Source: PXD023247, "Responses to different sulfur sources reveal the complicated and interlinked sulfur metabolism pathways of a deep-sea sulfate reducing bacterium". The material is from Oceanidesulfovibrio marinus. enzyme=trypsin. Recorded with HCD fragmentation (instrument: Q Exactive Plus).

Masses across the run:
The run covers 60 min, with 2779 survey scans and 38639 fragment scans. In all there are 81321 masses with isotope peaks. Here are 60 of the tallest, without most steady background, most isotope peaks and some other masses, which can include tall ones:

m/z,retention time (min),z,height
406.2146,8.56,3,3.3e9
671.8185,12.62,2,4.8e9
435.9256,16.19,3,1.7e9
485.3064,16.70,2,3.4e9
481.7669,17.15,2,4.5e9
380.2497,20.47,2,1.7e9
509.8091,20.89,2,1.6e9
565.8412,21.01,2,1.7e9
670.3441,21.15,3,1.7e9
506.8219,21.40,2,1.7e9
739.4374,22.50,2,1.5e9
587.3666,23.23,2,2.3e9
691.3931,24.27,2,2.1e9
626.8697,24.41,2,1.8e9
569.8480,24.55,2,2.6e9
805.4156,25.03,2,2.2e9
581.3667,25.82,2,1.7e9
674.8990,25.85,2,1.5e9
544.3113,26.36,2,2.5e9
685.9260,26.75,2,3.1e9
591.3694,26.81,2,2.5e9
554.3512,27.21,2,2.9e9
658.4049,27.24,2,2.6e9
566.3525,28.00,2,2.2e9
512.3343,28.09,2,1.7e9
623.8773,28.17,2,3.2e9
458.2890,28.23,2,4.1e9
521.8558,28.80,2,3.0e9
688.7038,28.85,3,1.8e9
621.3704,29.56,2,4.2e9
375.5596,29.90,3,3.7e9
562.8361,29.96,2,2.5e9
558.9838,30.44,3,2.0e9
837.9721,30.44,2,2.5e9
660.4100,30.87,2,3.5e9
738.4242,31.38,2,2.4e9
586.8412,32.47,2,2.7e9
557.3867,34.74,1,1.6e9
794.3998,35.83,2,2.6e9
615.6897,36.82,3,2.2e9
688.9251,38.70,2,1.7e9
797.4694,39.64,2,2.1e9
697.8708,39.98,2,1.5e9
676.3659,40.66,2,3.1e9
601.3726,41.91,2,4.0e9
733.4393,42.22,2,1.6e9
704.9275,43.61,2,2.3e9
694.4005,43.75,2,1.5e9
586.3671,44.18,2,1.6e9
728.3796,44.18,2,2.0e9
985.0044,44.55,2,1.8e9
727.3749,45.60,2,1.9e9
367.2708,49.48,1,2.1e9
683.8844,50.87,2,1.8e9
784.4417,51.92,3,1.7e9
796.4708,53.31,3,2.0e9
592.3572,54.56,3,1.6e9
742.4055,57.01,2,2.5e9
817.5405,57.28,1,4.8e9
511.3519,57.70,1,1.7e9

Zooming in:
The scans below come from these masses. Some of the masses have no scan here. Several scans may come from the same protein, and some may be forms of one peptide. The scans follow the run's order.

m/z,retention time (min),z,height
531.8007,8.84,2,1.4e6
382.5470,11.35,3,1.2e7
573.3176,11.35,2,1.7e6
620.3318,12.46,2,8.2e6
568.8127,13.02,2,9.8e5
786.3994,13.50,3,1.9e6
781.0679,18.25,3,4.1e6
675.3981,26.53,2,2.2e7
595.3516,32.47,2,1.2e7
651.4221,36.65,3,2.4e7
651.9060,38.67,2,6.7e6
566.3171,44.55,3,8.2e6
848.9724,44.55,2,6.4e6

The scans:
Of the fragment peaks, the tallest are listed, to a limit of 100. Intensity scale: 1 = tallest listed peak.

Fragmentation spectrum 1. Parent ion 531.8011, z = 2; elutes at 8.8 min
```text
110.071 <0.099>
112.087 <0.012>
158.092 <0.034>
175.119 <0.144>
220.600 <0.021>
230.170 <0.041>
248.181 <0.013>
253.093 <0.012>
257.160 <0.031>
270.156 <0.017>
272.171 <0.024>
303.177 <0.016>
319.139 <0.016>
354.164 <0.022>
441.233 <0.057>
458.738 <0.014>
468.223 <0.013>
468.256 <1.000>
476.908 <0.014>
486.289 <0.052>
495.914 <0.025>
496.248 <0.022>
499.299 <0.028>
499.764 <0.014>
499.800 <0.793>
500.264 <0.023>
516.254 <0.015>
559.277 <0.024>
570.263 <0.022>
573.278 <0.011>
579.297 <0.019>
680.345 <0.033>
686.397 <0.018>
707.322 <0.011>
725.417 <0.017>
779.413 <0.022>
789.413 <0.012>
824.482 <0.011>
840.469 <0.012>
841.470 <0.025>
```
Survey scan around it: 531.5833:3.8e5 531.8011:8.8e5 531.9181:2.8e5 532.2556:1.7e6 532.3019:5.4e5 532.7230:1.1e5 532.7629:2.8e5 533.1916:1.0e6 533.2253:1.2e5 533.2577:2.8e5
Peak assignments: 175.119 y1; 686.397 y7; 789.413 b6; 158.092 y1-NH3; 257.160 y2-NH3; 725.417 b6-CH4SO; 824.482 b7-CH4SO; 499.800 parent-CH4SO^2; 112.087 R-NH3 immonium; 230.170 intact tag
Peptide: (+229.16)-M(+15.99)AAAQAVR (0.70)
From: Elongation factor G (fusA, A0A6P1ZMF2), if the peptide is right

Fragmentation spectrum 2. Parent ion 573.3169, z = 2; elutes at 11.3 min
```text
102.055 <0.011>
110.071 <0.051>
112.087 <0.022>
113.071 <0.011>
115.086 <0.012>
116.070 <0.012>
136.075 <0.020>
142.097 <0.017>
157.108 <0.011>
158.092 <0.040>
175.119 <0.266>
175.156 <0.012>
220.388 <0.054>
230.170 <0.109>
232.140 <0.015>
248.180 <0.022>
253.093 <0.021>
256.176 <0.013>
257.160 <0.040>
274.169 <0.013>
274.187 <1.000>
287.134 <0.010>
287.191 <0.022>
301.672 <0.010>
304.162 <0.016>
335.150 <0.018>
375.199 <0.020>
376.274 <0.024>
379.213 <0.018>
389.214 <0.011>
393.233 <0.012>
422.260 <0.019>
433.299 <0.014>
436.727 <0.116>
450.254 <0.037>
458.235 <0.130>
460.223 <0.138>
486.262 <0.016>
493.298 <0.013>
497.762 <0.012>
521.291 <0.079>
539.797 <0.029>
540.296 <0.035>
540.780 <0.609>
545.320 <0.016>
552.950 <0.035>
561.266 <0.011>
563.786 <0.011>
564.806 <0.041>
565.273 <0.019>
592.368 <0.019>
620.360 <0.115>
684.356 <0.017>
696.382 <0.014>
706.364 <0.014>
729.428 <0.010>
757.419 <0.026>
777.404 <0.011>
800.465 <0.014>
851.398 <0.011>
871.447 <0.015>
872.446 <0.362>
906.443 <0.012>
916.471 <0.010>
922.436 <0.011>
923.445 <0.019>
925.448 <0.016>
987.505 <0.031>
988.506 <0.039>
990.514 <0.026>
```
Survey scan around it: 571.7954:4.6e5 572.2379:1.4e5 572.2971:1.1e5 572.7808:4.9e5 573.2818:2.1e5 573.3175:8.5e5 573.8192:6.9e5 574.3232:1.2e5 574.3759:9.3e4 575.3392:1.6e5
Peak assignments: 175.119 y1; 274.187 y2; 389.214 y3; 696.382 y6; 287.191 b1; 450.254 b2; 521.291 b3; 620.360 b4; 757.419 b5; 379.213 b5^2; 872.446 b6; 436.727 b6^2; 486.262 b7^2; 157.108 y1-H2O; 158.092 y1-NH3; 256.176 y2-H2O; 257.160 y2-NH3; 422.260 a2; 493.298 a3; 592.368 a4; 729.428 a5; 564.806 parent-NH3^2; 253.093 HD internal; 110.071 H immonium; 112.087 R-NH3 immonium; 136.075 Y immonium; 230.170 intact tag
Peptide: (+229.16)-GYAVHDVR (0.99)
From: Elongation factor G (fusA, A0A6P1ZMF2)

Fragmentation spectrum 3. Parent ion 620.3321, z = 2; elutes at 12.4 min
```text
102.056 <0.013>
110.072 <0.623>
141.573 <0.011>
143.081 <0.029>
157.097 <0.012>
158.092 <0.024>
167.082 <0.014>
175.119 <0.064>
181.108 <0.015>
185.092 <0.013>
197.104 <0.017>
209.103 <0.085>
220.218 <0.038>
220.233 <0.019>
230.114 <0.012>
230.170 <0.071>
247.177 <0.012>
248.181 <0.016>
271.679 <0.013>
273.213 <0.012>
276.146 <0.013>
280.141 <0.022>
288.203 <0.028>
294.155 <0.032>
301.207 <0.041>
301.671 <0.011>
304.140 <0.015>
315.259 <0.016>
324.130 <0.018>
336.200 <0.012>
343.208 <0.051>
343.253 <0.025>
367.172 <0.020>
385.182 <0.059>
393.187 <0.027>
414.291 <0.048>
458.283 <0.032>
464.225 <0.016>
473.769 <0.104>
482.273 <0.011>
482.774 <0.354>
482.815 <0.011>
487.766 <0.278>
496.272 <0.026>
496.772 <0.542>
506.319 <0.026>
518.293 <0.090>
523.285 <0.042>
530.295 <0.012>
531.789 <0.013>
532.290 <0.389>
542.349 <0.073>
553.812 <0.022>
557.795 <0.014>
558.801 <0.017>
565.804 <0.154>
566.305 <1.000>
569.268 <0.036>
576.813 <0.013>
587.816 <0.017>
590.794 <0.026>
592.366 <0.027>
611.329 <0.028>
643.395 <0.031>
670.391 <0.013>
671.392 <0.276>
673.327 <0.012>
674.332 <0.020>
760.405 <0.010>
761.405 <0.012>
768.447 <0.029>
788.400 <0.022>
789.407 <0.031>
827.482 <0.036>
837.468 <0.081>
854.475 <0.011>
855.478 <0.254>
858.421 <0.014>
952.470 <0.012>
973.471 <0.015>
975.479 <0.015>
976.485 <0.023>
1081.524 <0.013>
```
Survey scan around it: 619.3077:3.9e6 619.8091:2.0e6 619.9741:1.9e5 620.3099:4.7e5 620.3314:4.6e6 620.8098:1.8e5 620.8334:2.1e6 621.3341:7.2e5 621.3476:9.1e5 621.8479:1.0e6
Peak assignments: 385.182 y4; 569.268 y6; 301.207 b1; 414.291 b2; 542.349 b3; 671.392 b4; 768.447 b5; 855.478 b6; 496.772 b7^2; 532.290 b8^2; 230.114 y3-H2O; 367.172 y4-H2O; 837.468 b6-H2O; 487.766 b7-H2O^2; 523.285 b8-H2O^2; 558.801 b9-H2O^2; 273.213 a1; 643.395 a4; 827.482 a6; 611.329 parent-H2O^2; 143.081 AA internal; 157.097 PS-CO internal; 167.082 PS-H2O internal; 181.108 HA-CO internal; 185.092 PS internal; 209.103 HA internal; 280.141 HAA internal; 393.187 PSHA internal; 464.225 PSHAA internal; 102.056 E immonium; 110.072 H immonium; 230.170 intact tag
Peptide: (+229.16)-AIQEPSHAAS (0.99)
From: Heterodisulfide reductase subunit B (E8L03_12010, A0ABX6NG57)

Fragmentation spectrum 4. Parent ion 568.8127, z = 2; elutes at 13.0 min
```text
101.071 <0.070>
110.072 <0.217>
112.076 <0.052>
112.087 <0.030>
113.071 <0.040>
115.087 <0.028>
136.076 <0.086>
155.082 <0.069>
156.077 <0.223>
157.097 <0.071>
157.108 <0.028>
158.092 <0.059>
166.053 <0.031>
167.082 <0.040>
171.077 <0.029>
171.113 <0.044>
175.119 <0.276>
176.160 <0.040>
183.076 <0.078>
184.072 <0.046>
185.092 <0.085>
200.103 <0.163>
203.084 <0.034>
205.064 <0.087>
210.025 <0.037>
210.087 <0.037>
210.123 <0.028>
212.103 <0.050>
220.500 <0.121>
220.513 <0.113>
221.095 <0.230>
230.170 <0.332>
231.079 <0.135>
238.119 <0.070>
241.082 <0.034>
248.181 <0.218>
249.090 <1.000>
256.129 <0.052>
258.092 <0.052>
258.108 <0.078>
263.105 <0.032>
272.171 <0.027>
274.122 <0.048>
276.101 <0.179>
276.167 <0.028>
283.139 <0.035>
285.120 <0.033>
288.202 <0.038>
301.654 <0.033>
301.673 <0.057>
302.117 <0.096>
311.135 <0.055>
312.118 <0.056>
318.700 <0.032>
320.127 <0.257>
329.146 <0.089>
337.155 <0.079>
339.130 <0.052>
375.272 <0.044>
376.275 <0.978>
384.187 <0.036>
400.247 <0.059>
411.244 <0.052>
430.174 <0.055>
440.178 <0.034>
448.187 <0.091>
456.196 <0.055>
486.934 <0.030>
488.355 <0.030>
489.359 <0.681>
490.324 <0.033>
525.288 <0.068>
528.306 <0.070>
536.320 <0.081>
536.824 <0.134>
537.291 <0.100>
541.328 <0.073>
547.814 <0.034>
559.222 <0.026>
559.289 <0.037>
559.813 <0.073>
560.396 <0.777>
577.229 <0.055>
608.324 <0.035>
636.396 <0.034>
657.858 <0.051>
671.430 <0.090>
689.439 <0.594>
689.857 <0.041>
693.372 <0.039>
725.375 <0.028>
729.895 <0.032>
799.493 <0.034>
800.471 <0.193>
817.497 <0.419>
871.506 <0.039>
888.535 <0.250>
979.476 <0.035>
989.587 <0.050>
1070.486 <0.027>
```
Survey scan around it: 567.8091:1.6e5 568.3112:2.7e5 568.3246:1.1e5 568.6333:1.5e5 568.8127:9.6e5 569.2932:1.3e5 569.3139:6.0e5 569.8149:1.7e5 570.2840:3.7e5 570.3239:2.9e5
Peak assignments: 376.275 y1; 489.359 y2; 560.396 y3; 689.439 y4; 817.497 y5; 888.535 y6; 989.587 y7; 249.090 b2; 320.127 b3; 448.187 b4; 577.229 b5; 671.430 y4-H2O; 799.493 y5-H2O; 800.471 y5-NH3; 400.247 y5-H2O^2; 871.506 y6-NH3; 185.092 b2-CH4SO; 231.079 b2-H2O; 256.129 b3-CH4SO; 302.117 b3-H2O; 384.187 b4-CH4SO; 430.174 b4-H2O; 559.222 b5-H2O; 221.095 a2; 559.813 parent-H2O^2; 200.103 AQ internal; 258.108 QE internal; 311.135 AQE-H2O internal; 329.146 AQE internal; 101.071 Q immonium; 230.170 intact tag
Peptide: M(+15.99)TAQEALK(+229.16) (0.99)
From: D-galactarate dehydratase (E8L03_07380, A0ABX6NG70)

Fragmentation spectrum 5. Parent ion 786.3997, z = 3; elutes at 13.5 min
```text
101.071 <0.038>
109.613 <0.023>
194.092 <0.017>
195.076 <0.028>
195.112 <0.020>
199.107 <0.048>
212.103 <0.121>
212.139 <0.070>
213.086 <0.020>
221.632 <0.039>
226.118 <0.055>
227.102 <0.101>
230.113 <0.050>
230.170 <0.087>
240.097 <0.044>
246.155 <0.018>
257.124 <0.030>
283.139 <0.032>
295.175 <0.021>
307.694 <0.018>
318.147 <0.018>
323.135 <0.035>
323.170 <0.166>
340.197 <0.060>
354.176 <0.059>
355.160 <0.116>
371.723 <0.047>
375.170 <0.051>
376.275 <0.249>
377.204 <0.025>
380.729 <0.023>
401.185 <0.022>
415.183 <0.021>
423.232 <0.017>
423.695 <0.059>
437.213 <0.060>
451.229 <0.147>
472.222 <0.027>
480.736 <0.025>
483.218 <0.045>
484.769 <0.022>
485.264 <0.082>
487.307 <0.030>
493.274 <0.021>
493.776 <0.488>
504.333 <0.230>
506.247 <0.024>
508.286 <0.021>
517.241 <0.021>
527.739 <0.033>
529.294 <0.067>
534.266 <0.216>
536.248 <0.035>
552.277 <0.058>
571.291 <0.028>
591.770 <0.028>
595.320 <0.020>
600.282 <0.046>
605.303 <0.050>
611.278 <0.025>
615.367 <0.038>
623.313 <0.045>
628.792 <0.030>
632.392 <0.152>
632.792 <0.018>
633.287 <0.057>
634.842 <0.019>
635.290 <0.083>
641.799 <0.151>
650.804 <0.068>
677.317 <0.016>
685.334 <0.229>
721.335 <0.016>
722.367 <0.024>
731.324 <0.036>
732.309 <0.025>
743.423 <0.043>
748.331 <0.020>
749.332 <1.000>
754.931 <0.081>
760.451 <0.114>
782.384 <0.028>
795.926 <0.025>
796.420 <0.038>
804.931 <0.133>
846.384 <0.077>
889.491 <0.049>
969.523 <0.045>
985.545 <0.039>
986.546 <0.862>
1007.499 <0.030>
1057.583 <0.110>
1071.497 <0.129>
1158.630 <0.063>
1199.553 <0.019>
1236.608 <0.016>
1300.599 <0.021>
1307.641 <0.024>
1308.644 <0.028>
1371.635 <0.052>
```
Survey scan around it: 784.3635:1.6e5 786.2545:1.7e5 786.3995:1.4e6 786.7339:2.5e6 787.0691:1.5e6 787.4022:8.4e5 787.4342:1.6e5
Peak assignments: 376.275 y1; 504.333 y2; 632.392 y3; 760.451 y4; 380.729 y4^2; 889.491 y5; 986.546 y6; 493.776 y6^2; 1057.583 y7; 529.294 y7^2; 1158.630 y8; 804.931 y12^2; 377.204 b1; 506.247 b2; 635.290 b3; 749.332 b4; 846.384 b5; 1071.497 b7; 1199.553 b8; 1300.599 b9; 1371.635 b10; 487.307 y2-NH3; 615.367 y3-NH3; 743.423 y4-NH3; 969.523 y6-NH3; 484.769 y6-H2O^2; 485.264 y6-NH3^2; 634.842 y9-H2O^2; 795.926 y12-H2O^2; 796.420 y12-NH3^2; 571.291 b3-CH4SO; 685.334 b4-CH4SO; 731.324 b4-H2O; 732.309 b4-NH3; 782.384 b5-CH4SO; 1007.499 b7-CH4SO; 1236.608 b9-CH4SO; 1307.641 b10-CH4SO; 721.335 a4; 195.112 PP internal; 199.107 PE-CO internal; 212.103 NP internal; 226.118 PQ internal; 227.102 PE internal; 230.113 QT internal; 257.124 QQ internal; 323.170 PPQ internal; 354.176 PQQ internal; 355.160 PEQ internal; 437.213 NPPQ internal; 451.229 PPQQ internal; 483.218 PEQQ internal; 552.277 PPQQT internal; 611.278 PEQQQ internal; 623.313 PPQQTA internal; 101.071 Q immonium; 230.170 intact tag; 1308.644 b10-CH4SO iso1
Peptide: (+229.16)-M(+15.99)EENPPQQTAPEQQQK(+229.16) (0.99)
From: Uncharacterized protein (E8L03_18035, A0ABX6NJF0)

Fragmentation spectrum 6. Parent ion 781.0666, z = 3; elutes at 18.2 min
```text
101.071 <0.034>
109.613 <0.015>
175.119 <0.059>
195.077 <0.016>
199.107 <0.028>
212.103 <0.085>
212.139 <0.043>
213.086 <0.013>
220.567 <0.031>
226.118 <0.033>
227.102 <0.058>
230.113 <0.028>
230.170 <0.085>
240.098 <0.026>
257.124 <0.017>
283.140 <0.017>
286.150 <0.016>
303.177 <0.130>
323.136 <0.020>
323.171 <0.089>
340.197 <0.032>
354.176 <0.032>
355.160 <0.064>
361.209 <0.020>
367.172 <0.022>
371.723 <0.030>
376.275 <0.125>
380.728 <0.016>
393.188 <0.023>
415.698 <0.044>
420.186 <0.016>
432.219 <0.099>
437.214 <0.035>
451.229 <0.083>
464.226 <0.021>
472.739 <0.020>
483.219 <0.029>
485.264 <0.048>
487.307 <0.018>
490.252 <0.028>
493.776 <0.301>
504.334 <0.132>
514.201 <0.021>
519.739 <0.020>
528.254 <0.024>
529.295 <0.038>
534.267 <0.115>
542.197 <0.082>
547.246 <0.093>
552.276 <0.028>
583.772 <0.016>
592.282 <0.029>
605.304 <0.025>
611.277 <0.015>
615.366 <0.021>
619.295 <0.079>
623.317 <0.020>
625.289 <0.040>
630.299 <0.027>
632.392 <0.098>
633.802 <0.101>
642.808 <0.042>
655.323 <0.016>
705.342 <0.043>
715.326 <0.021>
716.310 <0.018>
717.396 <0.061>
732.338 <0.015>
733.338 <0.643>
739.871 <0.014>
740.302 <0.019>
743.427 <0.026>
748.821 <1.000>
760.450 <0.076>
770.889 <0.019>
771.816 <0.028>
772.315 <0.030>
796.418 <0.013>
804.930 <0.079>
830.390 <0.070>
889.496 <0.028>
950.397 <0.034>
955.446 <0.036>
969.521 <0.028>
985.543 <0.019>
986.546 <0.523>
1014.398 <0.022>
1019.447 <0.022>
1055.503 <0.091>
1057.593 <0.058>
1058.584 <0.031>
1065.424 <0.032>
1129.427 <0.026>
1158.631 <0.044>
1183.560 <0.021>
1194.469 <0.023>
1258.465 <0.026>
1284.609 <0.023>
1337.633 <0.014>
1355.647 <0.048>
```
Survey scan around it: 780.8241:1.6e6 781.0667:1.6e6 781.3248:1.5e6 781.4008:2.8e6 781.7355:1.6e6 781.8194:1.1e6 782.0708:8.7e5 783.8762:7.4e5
Compared with scan 5, the neutral mass is about 16.00 Da lighter. The peaks in common include scan 5's y4, y4^2, y5, y6, y6^2, y7^2, y8 and y12^2. Moved by the same mass: that scan's b1 to 361.209, b2 to 490.252, b3 to 619.295, b4 to 733.338, b5 to 830.390.
Peak assignments: 376.275 y1; 504.334 y2; 632.392 y3; 760.450 y4; 380.728 y4^2; 889.496 y5; 986.546 y6; 493.776 y6^2; 529.295 y7^2; 1158.631 y8; 804.930 y12^2; 361.209 b1; 490.252 b2; 619.295 b3; 733.338 b4; 830.390 b5; 1055.503 b7; 1183.560 b8; 1284.609 b9; 1355.647 b10; 487.307 y2-NH3; 615.366 y3-NH3; 743.427 y4-NH3; 969.521 y6-NH3; 485.264 y6-NH3^2; 796.418 y12-NH3^2; 715.326 b4-H2O; 716.310 b4-NH3; 1337.633 b10-H2O; 705.342 a4; 199.107 PE-CO internal; 212.103 NP internal; 226.118 PQ internal; 227.102 PE internal; 230.113 QT internal; 257.124 QQ internal; 323.171 PPQ internal; 354.176 PQQ internal; 355.160 PEQ internal; 437.214 NPPQ internal; 451.229 PPQQ internal; 483.219 PEQQ internal; 552.276 PPQQT internal; 611.277 PEQQQ internal; 623.317 PPQQTA internal; 101.071 Q immonium; 230.170 intact tag
Peptide: (+229.16)-MEENPPQQTAPEQQQK(+229.16) (0.99)
From: Uncharacterized protein (E8L03_18035, A0ABX6NJF0)

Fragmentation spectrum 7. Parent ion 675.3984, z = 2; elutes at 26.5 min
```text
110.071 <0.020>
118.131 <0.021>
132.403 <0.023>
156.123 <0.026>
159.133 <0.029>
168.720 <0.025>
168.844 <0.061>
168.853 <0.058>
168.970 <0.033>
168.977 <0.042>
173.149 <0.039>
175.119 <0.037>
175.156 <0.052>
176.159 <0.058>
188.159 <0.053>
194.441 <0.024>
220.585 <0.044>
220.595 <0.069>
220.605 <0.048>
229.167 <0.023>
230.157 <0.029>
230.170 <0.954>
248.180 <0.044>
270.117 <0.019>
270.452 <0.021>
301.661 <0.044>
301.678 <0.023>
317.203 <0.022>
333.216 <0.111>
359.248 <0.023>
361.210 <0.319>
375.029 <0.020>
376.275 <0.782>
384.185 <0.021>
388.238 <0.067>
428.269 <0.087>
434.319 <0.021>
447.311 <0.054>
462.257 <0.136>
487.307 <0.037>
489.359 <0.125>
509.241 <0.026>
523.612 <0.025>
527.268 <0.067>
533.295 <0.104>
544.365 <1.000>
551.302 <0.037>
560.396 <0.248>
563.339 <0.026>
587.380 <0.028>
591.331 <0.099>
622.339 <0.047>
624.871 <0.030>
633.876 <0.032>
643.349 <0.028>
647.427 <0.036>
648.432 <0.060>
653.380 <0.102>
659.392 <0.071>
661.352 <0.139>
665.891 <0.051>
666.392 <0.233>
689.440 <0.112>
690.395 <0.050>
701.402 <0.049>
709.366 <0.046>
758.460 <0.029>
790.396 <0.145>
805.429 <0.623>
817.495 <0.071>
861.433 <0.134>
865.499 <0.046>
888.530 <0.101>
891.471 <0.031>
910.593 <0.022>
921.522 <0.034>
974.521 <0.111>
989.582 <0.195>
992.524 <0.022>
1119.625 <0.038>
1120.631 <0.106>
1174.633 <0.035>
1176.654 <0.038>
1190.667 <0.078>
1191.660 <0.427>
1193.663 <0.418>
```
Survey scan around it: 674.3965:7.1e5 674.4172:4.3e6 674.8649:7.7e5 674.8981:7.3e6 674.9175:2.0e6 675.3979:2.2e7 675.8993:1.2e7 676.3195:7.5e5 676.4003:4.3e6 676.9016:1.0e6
Compared with scan 4, this peptide measures about 213.17 Da heavier. Recurring here: scan 4's y1, y2, y3, y4, y5, y6 and y7. Shifted by that mass: scan 4's b2 to 462.257, b3 to 533.295, b4 to 661.352, b5 to 790.396.
Peak assignments: 376.275 y1; 489.359 y2; 560.396 y3; 689.440 y4; 817.495 y5; 888.530 y6; 989.582 y7; 361.210 b1; 462.257 b2; 533.295 b3; 661.352 b4; 790.396 b5; 861.433 b6; 974.521 b7; 359.248 y1-NH3; 333.216 a1; 666.392 parent-H2O^2; 230.170 intact tag
Peptide: (+229.16)-MTAQEALK(+229.16) (0.99)
From: D-galactarate dehydratase (E8L03_07380, A0ABX6NG70)
Apparently also in the isolation window: (+229.16)-PTYVDPAK(+229.16) [z=2] - 428.269 b2; 447.311 y2; 544.365 y3; 591.331 b3; 659.392 y4; 758.460 y5; 805.429 b5; 921.522 y6

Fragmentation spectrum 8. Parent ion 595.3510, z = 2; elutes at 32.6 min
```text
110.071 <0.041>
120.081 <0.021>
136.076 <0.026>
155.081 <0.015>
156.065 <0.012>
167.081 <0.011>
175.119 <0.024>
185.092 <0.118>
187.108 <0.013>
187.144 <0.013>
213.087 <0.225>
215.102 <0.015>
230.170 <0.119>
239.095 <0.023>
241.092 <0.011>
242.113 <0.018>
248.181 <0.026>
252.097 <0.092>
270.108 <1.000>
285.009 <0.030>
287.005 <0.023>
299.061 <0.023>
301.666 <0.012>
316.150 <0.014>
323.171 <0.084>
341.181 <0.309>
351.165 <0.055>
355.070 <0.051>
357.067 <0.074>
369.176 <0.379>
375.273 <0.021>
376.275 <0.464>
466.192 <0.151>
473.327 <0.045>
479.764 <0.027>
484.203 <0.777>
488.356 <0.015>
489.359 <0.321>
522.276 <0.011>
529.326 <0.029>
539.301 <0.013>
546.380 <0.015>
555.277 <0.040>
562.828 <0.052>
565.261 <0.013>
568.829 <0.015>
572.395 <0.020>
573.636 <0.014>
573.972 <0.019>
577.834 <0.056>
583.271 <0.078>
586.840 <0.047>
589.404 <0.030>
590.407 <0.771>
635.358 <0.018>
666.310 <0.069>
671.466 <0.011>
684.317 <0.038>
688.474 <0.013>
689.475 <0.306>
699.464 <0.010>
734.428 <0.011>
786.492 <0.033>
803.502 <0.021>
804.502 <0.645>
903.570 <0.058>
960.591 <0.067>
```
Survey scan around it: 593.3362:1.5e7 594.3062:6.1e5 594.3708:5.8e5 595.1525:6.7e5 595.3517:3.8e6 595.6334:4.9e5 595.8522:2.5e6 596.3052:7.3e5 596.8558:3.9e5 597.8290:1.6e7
Peak assignments: -
Peptide: not identified

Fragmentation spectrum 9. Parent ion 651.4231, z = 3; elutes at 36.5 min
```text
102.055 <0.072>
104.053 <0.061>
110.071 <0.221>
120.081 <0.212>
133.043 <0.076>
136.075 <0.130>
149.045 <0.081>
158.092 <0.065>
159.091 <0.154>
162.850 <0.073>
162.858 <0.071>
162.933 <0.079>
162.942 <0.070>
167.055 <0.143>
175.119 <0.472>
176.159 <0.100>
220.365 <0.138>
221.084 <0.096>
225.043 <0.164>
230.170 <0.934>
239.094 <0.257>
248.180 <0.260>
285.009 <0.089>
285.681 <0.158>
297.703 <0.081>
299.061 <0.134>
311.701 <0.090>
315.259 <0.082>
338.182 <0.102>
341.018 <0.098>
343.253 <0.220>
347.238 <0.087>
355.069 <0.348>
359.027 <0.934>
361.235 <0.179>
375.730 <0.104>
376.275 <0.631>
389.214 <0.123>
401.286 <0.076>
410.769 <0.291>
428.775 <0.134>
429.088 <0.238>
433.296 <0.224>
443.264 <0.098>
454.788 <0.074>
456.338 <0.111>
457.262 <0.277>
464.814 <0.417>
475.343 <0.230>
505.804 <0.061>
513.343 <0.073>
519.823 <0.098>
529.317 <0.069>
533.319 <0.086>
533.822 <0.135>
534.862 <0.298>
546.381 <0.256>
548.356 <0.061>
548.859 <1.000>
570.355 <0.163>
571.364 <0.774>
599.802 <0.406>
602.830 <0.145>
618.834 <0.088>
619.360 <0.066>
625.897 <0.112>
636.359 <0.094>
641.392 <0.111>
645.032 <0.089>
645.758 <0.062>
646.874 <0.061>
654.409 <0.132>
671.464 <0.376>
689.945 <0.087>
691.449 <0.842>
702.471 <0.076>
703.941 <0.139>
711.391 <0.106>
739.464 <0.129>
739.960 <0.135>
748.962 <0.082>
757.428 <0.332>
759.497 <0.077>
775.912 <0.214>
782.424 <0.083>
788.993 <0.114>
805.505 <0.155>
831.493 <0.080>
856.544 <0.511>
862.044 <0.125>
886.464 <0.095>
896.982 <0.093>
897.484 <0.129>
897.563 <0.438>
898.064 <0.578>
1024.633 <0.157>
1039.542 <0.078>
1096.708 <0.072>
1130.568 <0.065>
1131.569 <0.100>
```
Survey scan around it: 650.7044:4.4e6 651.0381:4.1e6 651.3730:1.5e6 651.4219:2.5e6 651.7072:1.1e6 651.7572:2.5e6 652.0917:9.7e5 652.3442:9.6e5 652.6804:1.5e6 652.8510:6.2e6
Peak assignments: 376.275 y1; 475.343 y2; 546.381 y3; 702.471 y5; 759.497 y6; 856.544 y7; 428.775 y7^2; 1024.633 y9; 691.449 y10^2; 748.962 y11^2; 805.505 y12^2; 343.253 b1; 456.338 b2; 571.364 b3; 464.814 b4^2; 513.343 b5^2; 1096.708 b6; 548.859 b6^2; 625.897 b8^2; 654.409 b9^2; 703.941 b10^2; 739.464 b11^2; 788.993 b12^2; 739.960 y11-H2O^2; 315.259 a1; 230.170 intact tag
Peptide: (+229.16)-LLDK(+229.16)PAPGGVAVK(+229.16) (0.99)
From: Heterodisulfide reductase subunit B (E8L03_12010, A0ABX6NG57)

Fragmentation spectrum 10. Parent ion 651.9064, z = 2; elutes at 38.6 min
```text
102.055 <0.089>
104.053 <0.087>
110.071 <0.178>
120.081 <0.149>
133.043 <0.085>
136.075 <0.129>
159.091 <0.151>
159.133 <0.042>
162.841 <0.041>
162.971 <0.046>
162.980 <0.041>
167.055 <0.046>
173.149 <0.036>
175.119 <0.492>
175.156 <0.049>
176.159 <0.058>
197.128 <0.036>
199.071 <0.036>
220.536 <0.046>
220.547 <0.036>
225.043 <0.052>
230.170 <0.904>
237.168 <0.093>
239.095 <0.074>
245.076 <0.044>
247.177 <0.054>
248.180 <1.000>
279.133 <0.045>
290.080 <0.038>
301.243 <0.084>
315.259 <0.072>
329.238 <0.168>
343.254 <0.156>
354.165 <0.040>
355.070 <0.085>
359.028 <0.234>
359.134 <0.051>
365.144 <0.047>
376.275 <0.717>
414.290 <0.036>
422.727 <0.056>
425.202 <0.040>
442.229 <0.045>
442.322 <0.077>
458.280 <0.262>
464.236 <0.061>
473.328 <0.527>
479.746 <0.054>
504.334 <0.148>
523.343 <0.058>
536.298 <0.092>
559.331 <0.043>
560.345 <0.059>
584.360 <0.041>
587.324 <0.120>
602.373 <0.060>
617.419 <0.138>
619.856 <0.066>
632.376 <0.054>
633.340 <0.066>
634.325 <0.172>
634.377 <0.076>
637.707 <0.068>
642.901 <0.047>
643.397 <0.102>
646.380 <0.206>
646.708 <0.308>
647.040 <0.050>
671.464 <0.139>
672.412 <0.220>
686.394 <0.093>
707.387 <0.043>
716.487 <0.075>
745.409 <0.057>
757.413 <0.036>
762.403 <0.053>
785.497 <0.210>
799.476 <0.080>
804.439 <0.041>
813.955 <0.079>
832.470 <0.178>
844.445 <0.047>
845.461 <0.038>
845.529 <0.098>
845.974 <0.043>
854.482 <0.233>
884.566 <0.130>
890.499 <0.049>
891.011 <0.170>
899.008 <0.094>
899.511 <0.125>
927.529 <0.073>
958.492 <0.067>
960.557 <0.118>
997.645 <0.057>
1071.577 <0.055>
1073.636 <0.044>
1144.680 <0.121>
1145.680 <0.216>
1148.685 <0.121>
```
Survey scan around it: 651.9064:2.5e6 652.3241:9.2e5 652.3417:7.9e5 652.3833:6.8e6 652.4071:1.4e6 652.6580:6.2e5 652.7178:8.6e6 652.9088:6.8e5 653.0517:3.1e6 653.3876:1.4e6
Peak assignments: 376.275 y1; 504.334 y2; 617.419 y3; 716.487 y4; 845.529 y5; 960.557 y6; 343.254 b1; 458.280 b2; 587.324 b3; 686.394 b4; 799.476 b5; 927.529 b6; 315.259 a1; 559.331 a3; 642.901 parent-H2O^2; 643.397 parent-NH3^2; 102.055 E immonium; 230.170 intact tag
Peptide: (+229.16)-LDEVLQK(+229.16) (0.85)
From: Elongation factor G (fusA, A0A6P1ZMF2)

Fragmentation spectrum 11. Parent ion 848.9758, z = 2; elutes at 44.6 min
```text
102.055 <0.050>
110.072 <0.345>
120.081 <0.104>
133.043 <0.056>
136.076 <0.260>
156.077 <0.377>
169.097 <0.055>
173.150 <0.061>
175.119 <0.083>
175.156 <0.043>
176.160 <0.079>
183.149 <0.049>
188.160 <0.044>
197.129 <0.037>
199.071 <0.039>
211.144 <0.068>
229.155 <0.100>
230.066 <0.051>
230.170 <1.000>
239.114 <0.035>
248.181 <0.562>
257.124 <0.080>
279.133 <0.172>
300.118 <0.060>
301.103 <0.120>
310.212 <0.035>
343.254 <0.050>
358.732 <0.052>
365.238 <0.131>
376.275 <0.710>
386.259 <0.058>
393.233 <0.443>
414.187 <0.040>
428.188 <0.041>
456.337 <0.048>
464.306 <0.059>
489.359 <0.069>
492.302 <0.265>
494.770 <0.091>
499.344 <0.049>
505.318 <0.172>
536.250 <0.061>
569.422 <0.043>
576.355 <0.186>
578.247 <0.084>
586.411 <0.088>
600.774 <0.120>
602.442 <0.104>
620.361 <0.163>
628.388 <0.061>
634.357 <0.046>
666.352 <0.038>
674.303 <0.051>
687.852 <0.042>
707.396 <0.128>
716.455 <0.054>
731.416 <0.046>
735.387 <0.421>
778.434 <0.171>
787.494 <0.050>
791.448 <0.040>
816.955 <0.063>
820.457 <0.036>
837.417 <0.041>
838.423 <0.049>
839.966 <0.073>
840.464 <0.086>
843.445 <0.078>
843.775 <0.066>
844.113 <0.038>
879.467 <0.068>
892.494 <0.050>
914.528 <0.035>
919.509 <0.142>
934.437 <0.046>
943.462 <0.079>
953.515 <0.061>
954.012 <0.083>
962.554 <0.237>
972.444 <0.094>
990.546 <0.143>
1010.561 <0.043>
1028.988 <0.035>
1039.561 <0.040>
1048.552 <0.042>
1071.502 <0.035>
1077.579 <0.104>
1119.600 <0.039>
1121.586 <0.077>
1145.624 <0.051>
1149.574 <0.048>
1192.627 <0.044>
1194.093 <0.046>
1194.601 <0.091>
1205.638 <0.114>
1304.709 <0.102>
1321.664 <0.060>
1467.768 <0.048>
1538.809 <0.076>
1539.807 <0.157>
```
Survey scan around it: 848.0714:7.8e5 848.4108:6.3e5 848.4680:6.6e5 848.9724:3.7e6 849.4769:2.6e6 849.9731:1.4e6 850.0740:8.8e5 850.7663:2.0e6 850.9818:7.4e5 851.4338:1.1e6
Peak assignments: 376.275 y1; 505.318 y2; 576.355 y3; 707.396 y4; 778.434 y5; 962.554 y7; 1077.579 y8; 1205.638 y9; 1304.709 y10; 393.233 b1; 492.302 b2; 620.361 b3; 735.387 b4; 919.509 b6; 990.546 b7; 1121.586 b8; 1192.627 b9; 1321.664 b10; 365.238 a1; 464.306 a2; 839.966 parent-H2O^2; 840.464 parent-NH3^2; 102.055 E immonium; 136.076 Y immonium; 230.170 intact tag
Peptide: (+229.16)-YVQDLAAMAEK(+229.16) (0.99)
From: Uncharacterized protein (E8L03_18035, A0ABX6NJF0)

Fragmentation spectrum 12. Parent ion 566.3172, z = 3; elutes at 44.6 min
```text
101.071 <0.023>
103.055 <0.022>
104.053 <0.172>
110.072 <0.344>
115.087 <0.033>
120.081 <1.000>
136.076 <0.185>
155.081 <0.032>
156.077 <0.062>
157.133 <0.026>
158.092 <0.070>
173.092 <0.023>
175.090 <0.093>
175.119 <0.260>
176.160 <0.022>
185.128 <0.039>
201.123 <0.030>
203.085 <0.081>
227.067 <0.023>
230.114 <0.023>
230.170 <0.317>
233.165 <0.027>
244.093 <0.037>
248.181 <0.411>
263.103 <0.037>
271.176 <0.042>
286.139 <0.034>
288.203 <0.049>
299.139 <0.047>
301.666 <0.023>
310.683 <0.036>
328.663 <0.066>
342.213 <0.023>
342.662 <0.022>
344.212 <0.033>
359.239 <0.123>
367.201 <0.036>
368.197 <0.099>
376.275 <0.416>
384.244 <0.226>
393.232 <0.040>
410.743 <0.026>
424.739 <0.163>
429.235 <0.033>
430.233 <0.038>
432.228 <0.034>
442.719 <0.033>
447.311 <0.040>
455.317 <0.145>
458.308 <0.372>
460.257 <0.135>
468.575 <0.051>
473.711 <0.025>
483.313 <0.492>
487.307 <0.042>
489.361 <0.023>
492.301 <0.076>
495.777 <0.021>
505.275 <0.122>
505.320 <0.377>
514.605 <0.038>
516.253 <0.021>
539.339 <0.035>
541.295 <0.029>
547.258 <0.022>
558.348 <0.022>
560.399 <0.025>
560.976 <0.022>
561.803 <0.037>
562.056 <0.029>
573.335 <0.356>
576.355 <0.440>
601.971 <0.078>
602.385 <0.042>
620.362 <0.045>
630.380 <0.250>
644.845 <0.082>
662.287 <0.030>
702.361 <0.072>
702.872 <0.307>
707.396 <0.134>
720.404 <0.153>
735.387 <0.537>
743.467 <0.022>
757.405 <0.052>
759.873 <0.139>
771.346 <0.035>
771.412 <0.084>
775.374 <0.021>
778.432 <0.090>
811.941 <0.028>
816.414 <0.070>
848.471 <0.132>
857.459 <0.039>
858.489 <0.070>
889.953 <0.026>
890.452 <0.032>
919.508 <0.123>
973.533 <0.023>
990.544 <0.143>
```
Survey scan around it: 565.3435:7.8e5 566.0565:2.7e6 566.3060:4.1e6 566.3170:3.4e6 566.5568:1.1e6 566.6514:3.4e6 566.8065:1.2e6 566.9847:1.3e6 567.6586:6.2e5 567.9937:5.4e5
Same neutral mass as scan 11, at another charge and at about the same time. The peaks in common include that scan's b4, b6, b7, y1, y2, y3, y4 and y5.
Peak assignments: 376.275 y1; 505.320 y2; 576.355 y3; 707.396 y4; 778.432 y5; 393.232 b1; 492.301 b2; 620.362 b3; 735.387 b4; 848.471 b5; 919.508 b6; 990.544 b7; 487.307 y2-H2O; 558.348 y3-H2O; 101.071 Q immonium; 104.053 M immonium; 136.076 Y immonium; 230.170 intact tag
Peptide: (+229.16)-YVQDLAAMAEK(+229.16) (0.99)
From: Uncharacterized protein (E8L03_18035, A0ABX6NJF0)

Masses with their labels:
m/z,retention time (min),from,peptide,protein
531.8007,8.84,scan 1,(+229.16)-M(+15.99)AAAQAVR (uncertain),"fusA, if the peptide is right"
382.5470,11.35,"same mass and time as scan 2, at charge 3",(+229.16)-GYAVHDVR,fusA
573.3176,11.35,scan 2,(+229.16)-GYAVHDVR,fusA
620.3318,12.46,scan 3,(+229.16)-AIQEPSHAAS,Heterodisulfide reductase subunit B (A0ABX6NG57)
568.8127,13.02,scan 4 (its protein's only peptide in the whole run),M(+15.99)TAQEALK(+229.16),D-galactarate dehydratase (A0ABX6NG70) (rests on one peptide)
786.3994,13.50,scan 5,(+229.16)-M(+15.99)EENPPQQTAPEQQQK(+229.16),Uncharacterized protein (A0ABX6NJF0)
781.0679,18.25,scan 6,(+229.16)-MEENPPQQTAPEQQQK(+229.16),Uncharacterized protein (A0ABX6NJF0)
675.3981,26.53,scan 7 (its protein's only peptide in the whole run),(+229.16)-MTAQEALK(+229.16),D-galactarate dehydratase (A0ABX6NG70) (rests on one peptide)
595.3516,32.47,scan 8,not assigned,-
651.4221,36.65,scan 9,(+229.16)-LLDK(+229.16)PAPGGVAVK(+229.16),Heterodisulfide reductase subunit B (A0ABX6NG57)
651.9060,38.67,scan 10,(+229.16)-LDEVLQK(+229.16),fusA
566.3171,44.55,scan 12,(+229.16)-YVQDLAAMAEK(+229.16),Uncharacterized protein (A0ABX6NJF0)
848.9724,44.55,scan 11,(+229.16)-YVQDLAAMAEK(+229.16),Uncharacterized protein (A0ABX6NJF0)

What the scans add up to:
- Scans 2 and 10: 2 peptides of Elongation factor G (fusA, A0A6P1ZMF2). These scans cover residues 425-431 and 558-565 of its 683 residues. Scan 1 may belong here too.
- Scans 3 and 9: 2 peptides of Heterodisulfide reductase subunit B (E8L03_12010, A0ABX6NG57). These scans cover residues 108-120 and 289-298 of its 298 residues.
- Scans 5, 6, 11 and 12: 2 peptides of Uncharacterized protein (E8L03_18035, A0ABX6NJF0). These scans cover residues 1-16 and 137-147 of its 261 residues.